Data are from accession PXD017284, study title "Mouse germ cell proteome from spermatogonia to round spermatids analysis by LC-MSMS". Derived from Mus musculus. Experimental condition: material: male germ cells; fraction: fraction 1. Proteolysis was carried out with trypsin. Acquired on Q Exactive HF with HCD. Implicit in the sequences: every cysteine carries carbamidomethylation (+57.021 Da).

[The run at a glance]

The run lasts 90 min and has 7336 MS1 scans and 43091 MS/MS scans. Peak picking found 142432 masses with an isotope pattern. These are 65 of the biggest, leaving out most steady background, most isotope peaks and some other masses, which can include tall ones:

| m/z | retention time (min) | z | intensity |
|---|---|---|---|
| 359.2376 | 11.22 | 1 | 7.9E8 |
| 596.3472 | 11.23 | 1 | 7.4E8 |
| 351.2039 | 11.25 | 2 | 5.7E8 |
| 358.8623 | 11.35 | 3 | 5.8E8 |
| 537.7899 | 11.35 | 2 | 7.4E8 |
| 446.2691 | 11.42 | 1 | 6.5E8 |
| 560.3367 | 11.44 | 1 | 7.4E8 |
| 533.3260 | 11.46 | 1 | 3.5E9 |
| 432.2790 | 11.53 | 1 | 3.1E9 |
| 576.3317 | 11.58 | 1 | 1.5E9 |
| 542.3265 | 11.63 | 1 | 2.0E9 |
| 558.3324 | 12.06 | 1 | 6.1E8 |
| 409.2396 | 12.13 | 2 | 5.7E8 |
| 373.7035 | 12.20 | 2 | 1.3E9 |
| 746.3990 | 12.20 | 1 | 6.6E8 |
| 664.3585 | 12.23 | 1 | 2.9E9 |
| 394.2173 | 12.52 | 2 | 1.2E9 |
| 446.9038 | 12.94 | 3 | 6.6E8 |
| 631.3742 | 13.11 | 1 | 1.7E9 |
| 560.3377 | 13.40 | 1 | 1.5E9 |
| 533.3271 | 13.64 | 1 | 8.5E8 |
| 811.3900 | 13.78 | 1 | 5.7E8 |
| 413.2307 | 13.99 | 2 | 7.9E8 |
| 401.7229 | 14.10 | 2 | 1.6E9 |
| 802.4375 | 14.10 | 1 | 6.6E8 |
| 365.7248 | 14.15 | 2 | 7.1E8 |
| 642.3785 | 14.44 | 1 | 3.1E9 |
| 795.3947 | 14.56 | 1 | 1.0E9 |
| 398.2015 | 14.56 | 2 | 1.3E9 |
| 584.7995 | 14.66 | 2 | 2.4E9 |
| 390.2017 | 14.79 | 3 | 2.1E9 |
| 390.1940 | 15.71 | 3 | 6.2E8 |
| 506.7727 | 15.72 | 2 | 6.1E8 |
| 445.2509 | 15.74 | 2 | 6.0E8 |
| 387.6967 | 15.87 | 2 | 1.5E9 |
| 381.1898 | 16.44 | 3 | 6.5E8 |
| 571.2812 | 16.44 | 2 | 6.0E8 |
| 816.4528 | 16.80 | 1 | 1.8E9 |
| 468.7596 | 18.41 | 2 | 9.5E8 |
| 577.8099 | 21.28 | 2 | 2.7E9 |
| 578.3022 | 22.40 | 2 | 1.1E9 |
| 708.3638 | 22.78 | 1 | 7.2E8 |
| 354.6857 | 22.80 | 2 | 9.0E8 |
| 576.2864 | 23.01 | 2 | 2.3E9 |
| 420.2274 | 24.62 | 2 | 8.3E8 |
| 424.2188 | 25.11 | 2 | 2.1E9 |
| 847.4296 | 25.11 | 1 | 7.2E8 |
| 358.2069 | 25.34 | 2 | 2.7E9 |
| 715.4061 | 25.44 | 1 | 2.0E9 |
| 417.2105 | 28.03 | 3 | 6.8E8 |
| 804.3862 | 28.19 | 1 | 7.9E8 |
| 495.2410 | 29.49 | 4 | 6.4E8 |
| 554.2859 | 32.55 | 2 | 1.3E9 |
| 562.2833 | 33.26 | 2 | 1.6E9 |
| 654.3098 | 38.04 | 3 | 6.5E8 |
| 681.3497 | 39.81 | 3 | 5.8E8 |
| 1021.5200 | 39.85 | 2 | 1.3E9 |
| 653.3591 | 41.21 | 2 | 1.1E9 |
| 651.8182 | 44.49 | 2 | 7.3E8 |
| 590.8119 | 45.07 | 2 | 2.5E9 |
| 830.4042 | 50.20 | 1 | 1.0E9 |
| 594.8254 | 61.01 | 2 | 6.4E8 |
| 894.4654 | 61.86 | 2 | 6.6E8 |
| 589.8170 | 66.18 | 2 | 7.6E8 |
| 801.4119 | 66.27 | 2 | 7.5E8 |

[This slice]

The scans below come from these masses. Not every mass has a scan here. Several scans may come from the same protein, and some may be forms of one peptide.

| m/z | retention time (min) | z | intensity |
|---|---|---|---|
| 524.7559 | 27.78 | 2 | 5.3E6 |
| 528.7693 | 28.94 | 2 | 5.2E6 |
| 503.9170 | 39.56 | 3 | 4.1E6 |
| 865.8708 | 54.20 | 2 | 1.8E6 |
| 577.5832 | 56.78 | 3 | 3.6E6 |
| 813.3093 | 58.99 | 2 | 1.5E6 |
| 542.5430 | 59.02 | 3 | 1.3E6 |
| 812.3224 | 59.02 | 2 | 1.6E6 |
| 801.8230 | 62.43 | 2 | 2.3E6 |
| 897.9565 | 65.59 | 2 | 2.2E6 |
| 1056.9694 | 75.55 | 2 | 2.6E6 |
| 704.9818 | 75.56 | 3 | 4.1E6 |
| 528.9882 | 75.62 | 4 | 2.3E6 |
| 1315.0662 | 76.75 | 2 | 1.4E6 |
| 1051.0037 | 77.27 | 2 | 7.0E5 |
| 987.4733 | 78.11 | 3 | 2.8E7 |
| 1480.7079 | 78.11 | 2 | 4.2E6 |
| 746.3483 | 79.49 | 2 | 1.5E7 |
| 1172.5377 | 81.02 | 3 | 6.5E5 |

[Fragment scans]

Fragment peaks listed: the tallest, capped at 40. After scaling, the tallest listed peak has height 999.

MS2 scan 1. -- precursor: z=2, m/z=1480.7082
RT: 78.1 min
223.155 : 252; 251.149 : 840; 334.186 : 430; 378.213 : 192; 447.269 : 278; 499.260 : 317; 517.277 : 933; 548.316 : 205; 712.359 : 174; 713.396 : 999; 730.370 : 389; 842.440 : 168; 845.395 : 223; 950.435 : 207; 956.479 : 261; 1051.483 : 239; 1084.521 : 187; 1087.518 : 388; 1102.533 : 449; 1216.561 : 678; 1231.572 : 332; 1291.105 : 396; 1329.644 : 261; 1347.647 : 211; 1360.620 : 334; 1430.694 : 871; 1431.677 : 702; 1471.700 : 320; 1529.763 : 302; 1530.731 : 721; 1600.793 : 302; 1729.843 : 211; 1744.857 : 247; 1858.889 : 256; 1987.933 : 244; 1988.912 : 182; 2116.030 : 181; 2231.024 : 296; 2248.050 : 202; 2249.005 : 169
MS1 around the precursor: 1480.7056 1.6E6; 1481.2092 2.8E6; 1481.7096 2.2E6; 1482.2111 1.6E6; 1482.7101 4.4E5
Call: LSQTSNVDKEEEAVTIEMNEPVHLTF, 99%
Protein: Proliferating cell nuclear antigen (Pcna, P17918)
Peak assignments:
internal HL-CO	223.155
internal HL	251.149
internal PVH	334.186
internal PVHL	447.269
y4	517.277
internal PVHLT	548.316
b7-H2O	712.359
y6	713.396
b7	730.370
y7	842.440
b8	845.395
y8	956.479
b19-NH3++	1051.483
b10-H2O	1084.521
y9	1087.518
b10	1102.533
y10	1216.561
b11	1231.572
b23++	1291.105
y11	1329.644
b24++	1347.647
b12	1360.620
y12	1430.694
b13	1431.677
parent-H2O++	1471.700
y13	1529.763
b14	1530.731
y14	1600.793
y15	1729.843
b16	1744.857
y16	1858.889
y17	1987.933
y18	2116.030
y19	2231.024
b20	2248.050

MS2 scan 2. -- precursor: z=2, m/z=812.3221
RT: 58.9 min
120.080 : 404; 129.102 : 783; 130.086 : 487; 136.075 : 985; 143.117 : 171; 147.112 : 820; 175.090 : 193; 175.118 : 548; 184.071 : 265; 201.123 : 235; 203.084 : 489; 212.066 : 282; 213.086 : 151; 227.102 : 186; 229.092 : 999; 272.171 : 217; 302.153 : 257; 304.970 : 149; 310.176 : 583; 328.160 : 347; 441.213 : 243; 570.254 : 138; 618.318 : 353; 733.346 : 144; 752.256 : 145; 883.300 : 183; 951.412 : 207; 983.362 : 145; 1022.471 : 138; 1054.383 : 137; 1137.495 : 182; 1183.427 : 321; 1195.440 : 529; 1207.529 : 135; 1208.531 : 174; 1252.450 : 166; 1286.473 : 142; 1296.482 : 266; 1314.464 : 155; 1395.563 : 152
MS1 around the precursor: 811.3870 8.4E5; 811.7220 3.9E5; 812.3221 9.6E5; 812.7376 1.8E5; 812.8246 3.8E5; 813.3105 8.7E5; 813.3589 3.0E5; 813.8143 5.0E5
Call: NNVTPDMMEEMYK plus a sodium ion in place of a proton (+21.982 Da), site not determined, 90%
Protein: Large ribosomal subunit protein uL18 (Rpl5, P47962)
Peak assignments:
y1-H2O	129.102
y1-NH3	130.086
imm Y	136.075
y1	147.112
internal VT	201.123
b2-NH3	212.066
internal PD	213.086
b2	229.092
y2	310.176
b3	328.160
y3	441.213
y4	570.254
y7	983.362
b9	1054.383
b10	1183.427
y9	1195.440
a11	1286.473
y10	1296.482
b11	1314.464
y11	1395.563

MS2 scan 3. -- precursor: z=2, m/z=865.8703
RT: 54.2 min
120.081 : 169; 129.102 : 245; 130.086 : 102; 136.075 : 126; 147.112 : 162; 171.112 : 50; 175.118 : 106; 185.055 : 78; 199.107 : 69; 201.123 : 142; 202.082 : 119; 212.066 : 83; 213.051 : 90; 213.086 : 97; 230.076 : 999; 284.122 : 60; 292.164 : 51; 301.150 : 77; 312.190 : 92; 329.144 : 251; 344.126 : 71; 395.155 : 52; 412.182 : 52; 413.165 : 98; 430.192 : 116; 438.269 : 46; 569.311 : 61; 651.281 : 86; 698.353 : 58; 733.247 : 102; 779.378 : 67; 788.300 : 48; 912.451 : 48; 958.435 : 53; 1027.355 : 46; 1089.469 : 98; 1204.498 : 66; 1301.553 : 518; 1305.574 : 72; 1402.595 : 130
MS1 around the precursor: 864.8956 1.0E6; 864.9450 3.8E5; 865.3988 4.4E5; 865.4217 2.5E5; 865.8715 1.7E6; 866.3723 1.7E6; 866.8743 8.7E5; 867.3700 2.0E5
Call: NN[Deamidated]VTPDMMEEMYKK, 80%; alternatively N[Deamidated]NVTPDMMEEMYKK, 15%
Protein: Large ribosomal subunit protein uL18 (Rpl5, P47962)
Peak assignments under the best match:
y1-H2O	129.102
y1-NH3	130.086
imm Y	136.075
y1	147.112
internal TP-CO	171.112
internal TP	199.107
internal VT	201.123
a2	202.082
b2-H2O	212.066
b2-NH3	213.051
internal PD	213.086
b2	230.076
internal YK	292.164
a3	301.150
b3	329.144
internal PDM	344.126
b4-H2O	412.182
b4-NH3	413.165
b4	430.192
y3	438.269
y4	569.311
y10++	651.281
y5	698.353
internal PDMMEE	733.247
y7	958.435
y8	1089.469
y9	1204.498
y10	1301.553
y11	1402.595

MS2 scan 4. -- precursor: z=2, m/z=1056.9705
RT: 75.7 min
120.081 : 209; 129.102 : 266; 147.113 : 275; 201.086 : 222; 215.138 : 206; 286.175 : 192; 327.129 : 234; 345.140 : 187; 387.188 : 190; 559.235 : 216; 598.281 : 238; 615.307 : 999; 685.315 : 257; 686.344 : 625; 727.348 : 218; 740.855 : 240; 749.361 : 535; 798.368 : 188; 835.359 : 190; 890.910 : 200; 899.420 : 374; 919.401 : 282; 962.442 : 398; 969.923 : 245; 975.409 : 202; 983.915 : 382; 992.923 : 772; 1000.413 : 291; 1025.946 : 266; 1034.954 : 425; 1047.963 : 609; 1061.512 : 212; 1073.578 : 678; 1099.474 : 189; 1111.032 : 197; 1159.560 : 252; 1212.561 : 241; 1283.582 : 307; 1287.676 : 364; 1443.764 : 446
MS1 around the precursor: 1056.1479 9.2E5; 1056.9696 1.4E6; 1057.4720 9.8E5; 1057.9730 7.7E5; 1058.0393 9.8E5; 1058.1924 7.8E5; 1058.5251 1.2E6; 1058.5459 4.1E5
Call: AEDNADTLALVFEAPNQEK with a calcium ion in place of two protons (+37.947 Da) (unlocalised), 90%
Protein: Proliferating cell nuclear antigen (Pcna, P17918)
Peak assignments:
imm F	120.081
y1-H2O	129.102
y1	147.113
b2	201.086
internal TL	215.138
internal TLA	286.175
y3-NH3	387.188
y5-NH3	598.281
y5	615.307
y6	686.344
y13-NH3++	740.855
y13++	749.361
y14-NH3++	798.368
y16-NH3++	890.910
y16++	899.420
y8	1000.413
parent-H2O++	1047.963
y9	1099.474
y10	1212.561
y11	1283.582

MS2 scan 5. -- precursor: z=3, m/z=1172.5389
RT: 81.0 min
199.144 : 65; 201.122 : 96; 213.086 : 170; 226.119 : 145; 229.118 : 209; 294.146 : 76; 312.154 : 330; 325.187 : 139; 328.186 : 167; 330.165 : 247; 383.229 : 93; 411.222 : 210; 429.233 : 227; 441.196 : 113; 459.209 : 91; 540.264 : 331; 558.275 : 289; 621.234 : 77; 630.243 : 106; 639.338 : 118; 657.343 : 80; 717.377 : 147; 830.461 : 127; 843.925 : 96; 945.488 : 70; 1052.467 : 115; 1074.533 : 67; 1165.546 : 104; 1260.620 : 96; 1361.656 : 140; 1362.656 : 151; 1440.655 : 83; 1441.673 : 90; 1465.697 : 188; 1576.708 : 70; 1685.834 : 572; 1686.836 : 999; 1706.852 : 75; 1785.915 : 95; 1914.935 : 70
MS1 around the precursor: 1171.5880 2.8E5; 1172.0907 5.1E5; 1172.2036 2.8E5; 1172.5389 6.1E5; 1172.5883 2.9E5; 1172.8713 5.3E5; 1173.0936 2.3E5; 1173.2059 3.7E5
Call: EQDHASDEYTTMLSSILQGGSVITDEDETSKK picked at isotope +1, 60%; alternatively other, 40%
Protein: DNA polymerase epsilon catalytic subunit A (Pole, Q9WVF7), if the peptide is right
Peak assignments:
b11-H2O++	630.243
y18-NH3++	945.488
y9	1052.467
y10	1165.546
y14	1465.697
y15-NH3	1576.708
y16	1706.852

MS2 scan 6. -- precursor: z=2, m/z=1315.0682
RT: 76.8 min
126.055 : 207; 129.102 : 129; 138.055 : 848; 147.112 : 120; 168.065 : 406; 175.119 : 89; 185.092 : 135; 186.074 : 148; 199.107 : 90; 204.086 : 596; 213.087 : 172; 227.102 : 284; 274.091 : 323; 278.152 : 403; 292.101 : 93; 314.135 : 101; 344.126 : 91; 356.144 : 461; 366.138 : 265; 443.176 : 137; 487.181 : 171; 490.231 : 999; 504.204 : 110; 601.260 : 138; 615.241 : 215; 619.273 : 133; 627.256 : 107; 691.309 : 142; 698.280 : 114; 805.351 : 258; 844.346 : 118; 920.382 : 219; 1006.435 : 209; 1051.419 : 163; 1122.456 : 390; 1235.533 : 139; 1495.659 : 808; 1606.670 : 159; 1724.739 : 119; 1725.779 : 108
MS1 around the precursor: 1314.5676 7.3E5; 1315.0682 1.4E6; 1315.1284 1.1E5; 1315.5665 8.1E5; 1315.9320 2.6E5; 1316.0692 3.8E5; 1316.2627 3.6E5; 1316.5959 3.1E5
Call: TTSPEEMQTQPYIAMDWEPDMK picked at isotope +1, 99%
Protein: Ubiquitin carboxyl-terminal hydrolase 11 (Usp11, Q99K46)
Peak assignments:
y1-H2O	129.102
y1	147.112
b2-H2O	185.092
internal PE-CO	199.107
internal PD	213.087
internal PE	227.102
y2	278.152
internal SPE	314.135
internal PDM	344.126
internal PEE	356.144
internal SPEE	443.176
internal PEEM	487.181
y4	490.231
y5-H2O	601.260
internal PEEMQ	615.241
y5	619.273
b6-H2O	627.256
internal PYIAMD	691.309
y6	805.351
y7	920.382
y8	1051.419
y9	1122.456
y10	1235.533
y12	1495.659

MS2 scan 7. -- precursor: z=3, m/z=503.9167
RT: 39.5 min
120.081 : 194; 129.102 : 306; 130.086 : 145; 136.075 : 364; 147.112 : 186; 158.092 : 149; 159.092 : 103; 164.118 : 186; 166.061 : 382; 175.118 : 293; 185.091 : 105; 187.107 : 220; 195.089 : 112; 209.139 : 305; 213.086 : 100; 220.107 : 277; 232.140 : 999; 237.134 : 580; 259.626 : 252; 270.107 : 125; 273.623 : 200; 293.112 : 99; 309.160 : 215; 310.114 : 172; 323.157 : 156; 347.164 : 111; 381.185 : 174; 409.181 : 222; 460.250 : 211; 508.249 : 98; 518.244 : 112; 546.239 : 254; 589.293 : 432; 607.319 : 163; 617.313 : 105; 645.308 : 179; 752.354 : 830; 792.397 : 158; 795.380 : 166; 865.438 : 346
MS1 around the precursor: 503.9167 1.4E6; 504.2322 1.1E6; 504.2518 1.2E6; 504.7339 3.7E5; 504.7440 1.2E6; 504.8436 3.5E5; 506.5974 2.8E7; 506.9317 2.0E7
Call: VHVDGHLYELDGR, 99%
Protein: Ubiquitin carboxyl-terminal hydrolase isozyme L3 (Uchl3, Q9JKB1)
Peak assignments:
imm Y	136.075
y1-NH3	158.092
y1	175.118
internal GH	195.089
a2	209.139
y2	232.140
b2	237.134
internal YE	293.112
internal DGH	310.114
b6++	323.157
y3	347.164
internal HVDG	409.181
y4	460.250
b5	508.249
y5	589.293
a6	617.313
b6	645.308
y6	752.354
y7	865.438

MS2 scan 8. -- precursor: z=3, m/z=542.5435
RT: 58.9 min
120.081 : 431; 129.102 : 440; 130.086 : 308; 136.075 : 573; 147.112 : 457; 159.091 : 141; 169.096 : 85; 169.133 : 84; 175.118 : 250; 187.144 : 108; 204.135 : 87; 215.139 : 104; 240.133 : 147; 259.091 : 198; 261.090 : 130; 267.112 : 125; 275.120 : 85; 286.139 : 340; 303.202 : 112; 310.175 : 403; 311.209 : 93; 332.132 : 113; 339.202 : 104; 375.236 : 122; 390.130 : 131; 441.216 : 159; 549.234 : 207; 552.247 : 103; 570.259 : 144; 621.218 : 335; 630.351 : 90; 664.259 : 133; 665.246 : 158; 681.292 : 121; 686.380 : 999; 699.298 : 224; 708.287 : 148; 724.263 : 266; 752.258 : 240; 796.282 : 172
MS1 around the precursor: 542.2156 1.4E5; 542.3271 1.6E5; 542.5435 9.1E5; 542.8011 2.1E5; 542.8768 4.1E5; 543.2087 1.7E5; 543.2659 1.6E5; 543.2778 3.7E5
Compared with scan 2, the neutral mass is about 1.98 Da heavier. The peaks in common include scan 2's y1, y2, y3 and y4.
Call: NNVTPDMMEEMYK with an aluminium ion in place of three protons (+23.958 Da) (unlocalised), 90%
Protein: Large ribosomal subunit protein uL18 (Rpl5, P47962)
Peak assignments:
y1-H2O	129.102
y1-NH3	130.086
imm Y	136.075
y1	147.112
y2	310.175
internal MEE	390.130
y3	441.216
y4-H2O	552.247
y4	570.259
b6	665.246
y5-H2O	681.292
y5	699.298
b7	796.282

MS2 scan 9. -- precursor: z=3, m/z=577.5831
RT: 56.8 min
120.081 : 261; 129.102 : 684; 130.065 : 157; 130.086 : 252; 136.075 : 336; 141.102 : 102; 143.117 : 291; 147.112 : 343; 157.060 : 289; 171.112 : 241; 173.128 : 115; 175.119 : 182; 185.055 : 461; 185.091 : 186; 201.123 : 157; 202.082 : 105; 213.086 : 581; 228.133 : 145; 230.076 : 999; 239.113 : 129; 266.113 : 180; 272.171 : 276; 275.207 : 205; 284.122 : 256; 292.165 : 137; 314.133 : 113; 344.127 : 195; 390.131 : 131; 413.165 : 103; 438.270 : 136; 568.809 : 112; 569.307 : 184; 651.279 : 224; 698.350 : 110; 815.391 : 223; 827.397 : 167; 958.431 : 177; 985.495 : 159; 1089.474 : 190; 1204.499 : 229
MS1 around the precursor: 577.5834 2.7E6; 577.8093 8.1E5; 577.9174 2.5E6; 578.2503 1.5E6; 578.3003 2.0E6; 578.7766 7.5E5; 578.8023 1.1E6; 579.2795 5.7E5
Call: NN[Deamidated]VTPDMMEEMYKK, 75%; alternatively N[Deamidated]NVTPDMMEEMYKK, 25%
Protein: Large ribosomal subunit protein uL18 (Rpl5, P47962)
Peak assignments under the best match:
y1-H2O	129.102
y1-NH3	130.086
imm Y	136.075
y1	147.112
a2	202.082
b2	230.076
y2	275.207
internal TPD	314.133
internal PDM	344.127
internal MEE	390.131
b4-NH3	413.165
y3	438.270
y4	569.307
y10++	651.279
y5	698.350
y6	827.397
y7	958.431
y8	1089.474
y9	1204.499

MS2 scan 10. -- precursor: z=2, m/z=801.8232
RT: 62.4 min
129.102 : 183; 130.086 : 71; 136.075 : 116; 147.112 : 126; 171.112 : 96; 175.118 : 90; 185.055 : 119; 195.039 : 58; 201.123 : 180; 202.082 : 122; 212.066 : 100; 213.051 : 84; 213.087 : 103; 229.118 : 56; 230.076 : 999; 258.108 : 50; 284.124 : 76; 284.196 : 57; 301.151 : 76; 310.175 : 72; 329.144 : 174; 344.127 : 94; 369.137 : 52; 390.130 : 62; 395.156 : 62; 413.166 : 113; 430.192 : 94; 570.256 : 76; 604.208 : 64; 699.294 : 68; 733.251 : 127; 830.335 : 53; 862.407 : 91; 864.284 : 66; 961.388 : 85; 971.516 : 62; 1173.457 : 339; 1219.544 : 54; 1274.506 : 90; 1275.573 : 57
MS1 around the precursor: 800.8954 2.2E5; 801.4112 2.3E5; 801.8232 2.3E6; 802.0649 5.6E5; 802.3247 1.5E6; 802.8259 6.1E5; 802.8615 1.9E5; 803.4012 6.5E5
Relative to scan 2, this peptide measures about 21.00 Da lighter. Recurring here: that scan's y1, y2 and y4.
Call: NN[Deamidated]VTPDMMEEMYK, 70%; alternatively N[Deamidated]NVTPDMMEEMYK, 25%
Protein: Large ribosomal subunit protein uL18 (Rpl5, P47962)
Peak assignments under the best match:
y1-H2O	129.102
y1-NH3	130.086
imm Y	136.075
y1	147.112
internal VT	201.123
a2	202.082
b2-H2O	212.066
b2-NH3	213.051
internal PD	213.087
b2	230.076
a3	301.151
y2	310.175
b3	329.144
internal PDM	344.127
internal MEE	390.130
b4-NH3	413.166
b4	430.192
y4	570.256
internal PDMME	604.208
y5	699.294
internal PDMMEE	733.251
y6	830.335
y7	961.388
y9	1173.457
y10	1274.506

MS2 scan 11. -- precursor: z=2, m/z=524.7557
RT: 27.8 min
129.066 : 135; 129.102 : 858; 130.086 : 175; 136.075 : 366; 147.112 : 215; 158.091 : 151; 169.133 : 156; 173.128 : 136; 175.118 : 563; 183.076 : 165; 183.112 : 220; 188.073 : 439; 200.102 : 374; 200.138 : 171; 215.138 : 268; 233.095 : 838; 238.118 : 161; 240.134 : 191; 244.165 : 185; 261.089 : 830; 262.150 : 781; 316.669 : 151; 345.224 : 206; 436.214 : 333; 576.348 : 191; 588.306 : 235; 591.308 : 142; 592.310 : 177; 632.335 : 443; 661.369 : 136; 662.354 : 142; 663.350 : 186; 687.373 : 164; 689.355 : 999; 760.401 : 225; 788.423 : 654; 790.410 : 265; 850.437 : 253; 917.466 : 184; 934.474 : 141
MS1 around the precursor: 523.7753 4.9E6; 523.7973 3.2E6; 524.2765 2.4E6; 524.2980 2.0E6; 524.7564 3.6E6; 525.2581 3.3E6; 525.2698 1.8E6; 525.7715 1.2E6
Call: MEVGPVSSSR, 99%
Protein: Elongator complex protein 4 (Elp4, Q9ER73)
Peak assignments:
y1-NH3	158.091
y1	175.118
a2	233.095
b2	261.089
y2	262.150
y6++	316.669
y4	436.214
y6	632.335
y7	689.355
y8	788.423
y9	917.466

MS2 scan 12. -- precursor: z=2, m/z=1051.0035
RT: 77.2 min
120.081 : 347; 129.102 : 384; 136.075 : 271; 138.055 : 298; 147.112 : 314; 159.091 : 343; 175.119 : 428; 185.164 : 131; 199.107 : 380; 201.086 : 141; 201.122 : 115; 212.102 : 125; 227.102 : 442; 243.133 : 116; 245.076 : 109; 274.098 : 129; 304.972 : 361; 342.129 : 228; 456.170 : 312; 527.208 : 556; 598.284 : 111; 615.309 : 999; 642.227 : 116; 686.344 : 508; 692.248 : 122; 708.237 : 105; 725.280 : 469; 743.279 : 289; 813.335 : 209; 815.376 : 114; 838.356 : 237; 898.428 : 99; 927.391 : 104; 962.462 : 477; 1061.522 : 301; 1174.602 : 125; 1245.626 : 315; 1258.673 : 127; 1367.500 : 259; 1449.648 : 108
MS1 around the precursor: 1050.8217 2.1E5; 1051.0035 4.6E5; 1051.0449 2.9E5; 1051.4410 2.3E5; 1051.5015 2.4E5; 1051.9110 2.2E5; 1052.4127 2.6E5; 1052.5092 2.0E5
Relative to scan 4, this peptide measures about 11.93 Da lighter. Shared peaks include that scan's y1, y5 and y6.
Call: [Delta:H(2)C(2)]-AEDNADTLALVFEAPNQEK, 90%
Protein: Proliferating cell nuclear antigen (Pcna, P17918)
Peak assignments:
imm F	120.081
y1-H2O	129.102
y1	147.112
a2	199.107
internal EA	201.086
internal PN	212.102
b2	227.102
internal ED	245.076
b3	342.129
b4	456.170
b5	527.208
y5-NH3	598.284
y5	615.309
b6	642.227
y6	686.344
b7-H2O	725.280
b7	743.279
y7	815.376
b8-H2O	838.356
b9	927.391
y8	962.462
y9	1061.522
y10	1174.602
y11	1245.626

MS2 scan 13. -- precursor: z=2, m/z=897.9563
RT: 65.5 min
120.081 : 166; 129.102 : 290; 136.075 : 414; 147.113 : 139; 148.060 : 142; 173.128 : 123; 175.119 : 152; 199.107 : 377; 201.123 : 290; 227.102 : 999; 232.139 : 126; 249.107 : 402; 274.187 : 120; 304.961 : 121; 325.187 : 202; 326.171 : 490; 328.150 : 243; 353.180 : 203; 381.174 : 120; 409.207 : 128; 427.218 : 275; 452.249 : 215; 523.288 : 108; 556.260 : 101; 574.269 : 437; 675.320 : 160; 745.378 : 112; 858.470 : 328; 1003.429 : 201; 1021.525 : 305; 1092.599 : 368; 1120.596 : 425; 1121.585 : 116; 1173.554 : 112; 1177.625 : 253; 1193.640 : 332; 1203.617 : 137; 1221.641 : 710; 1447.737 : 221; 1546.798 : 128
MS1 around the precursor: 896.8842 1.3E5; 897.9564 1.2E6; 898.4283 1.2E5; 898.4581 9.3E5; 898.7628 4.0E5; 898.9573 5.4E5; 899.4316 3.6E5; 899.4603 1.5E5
Call: RGSETLTLYVTPEVTE, 99%
Protein: Serine protease HTRA2, mitochondrial (Htra2, Q9JIY5)
Peak assignments:
imm Y	136.075
y1	148.060
y2	249.107
internal PEV	326.171
internal TPE	328.150
internal VTPE	427.218
y5-H2O	556.260
y5	574.269
y6	675.320
b7	745.378
b8	858.470
b9	1021.525
a10	1092.599
b10	1120.596
a11	1193.640
b11	1221.641
b13	1447.737
b14	1546.798

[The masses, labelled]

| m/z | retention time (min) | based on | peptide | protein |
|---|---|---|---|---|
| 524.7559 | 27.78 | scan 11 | MEVGPVSSSR | Elp4 |
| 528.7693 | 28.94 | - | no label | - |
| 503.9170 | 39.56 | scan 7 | VHVDGHLYELDGR | Uchl3 |
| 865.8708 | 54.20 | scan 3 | NN[Deamidated]VTPDMMEEMYKK (site uncertain) | Rpl5 |
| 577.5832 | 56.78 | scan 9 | NN[Deamidated]VTPDMMEEMYKK (site uncertain) | Rpl5 |
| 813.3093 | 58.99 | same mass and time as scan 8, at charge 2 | NNVTPDMMEEMYK, carrying an aluminium ion in place of three protons (+23.958 Da) at an undetermined site | Rpl5 |
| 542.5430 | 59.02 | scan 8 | NNVTPDMMEEMYK with an aluminium ion in place of three protons (+23.958 Da) (unlocalised) | Rpl5 |
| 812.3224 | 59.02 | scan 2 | NNVTPDMMEEMYK, carrying a sodium ion in place of a proton (+21.982 Da) at an undetermined site | Rpl5 |
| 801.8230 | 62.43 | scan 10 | NN[Deamidated]VTPDMMEEMYK (site uncertain) | Rpl5 |
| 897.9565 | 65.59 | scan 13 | RGSETLTLYVTPEVTE | Htra2 |
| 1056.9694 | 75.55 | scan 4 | AEDNADTLALVFEAPNQEK with a calcium ion in place of two protons (+37.947 Da); the site is not settled | Pcna |
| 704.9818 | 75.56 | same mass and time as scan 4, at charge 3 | AEDNADTLALVFEAPNQEK with a calcium ion in place of two protons (+37.947 Da) (unlocalised) | Pcna |
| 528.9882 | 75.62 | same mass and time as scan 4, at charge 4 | AEDNADTLALVFEAPNQEK with a calcium ion in place of two protons (+37.947 Da); the site is not settled | Pcna |
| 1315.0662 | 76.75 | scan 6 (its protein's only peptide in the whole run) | TTSPEEMQTQPYIAMDWEPDMK picked at isotope +1 | Usp11 (rests on one peptide) |
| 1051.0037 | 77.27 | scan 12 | [Delta:H(2)C(2)]-AEDNADTLALVFEAPNQEK | Pcna |
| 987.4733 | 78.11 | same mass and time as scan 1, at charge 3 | LSQTSNVDKEEEAVTIEMNEPVHLTF | Pcna |
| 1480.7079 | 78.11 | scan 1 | LSQTSNVDKEEEAVTIEMNEPVHLTF | Pcna |
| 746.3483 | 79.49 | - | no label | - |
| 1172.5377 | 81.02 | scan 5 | EQDHASDEYTTMLSSILQGGSVITDEDETSKK picked at isotope +1 (uncertain) | Pole, if the peptide is right |

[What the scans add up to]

- Scans 1, 4 and 12: 2 peptides of Proliferating cell nuclear antigen (Pcna, P17918). These scans cover residues 92-110 and 182-207 of its 261 residues.
- Scans 2, 3, 8, 9 and 10: 2 peptides of Large ribosomal subunit protein uL18 (Rpl5, P47962). These scans cover residues 229-242 of its 297 residues.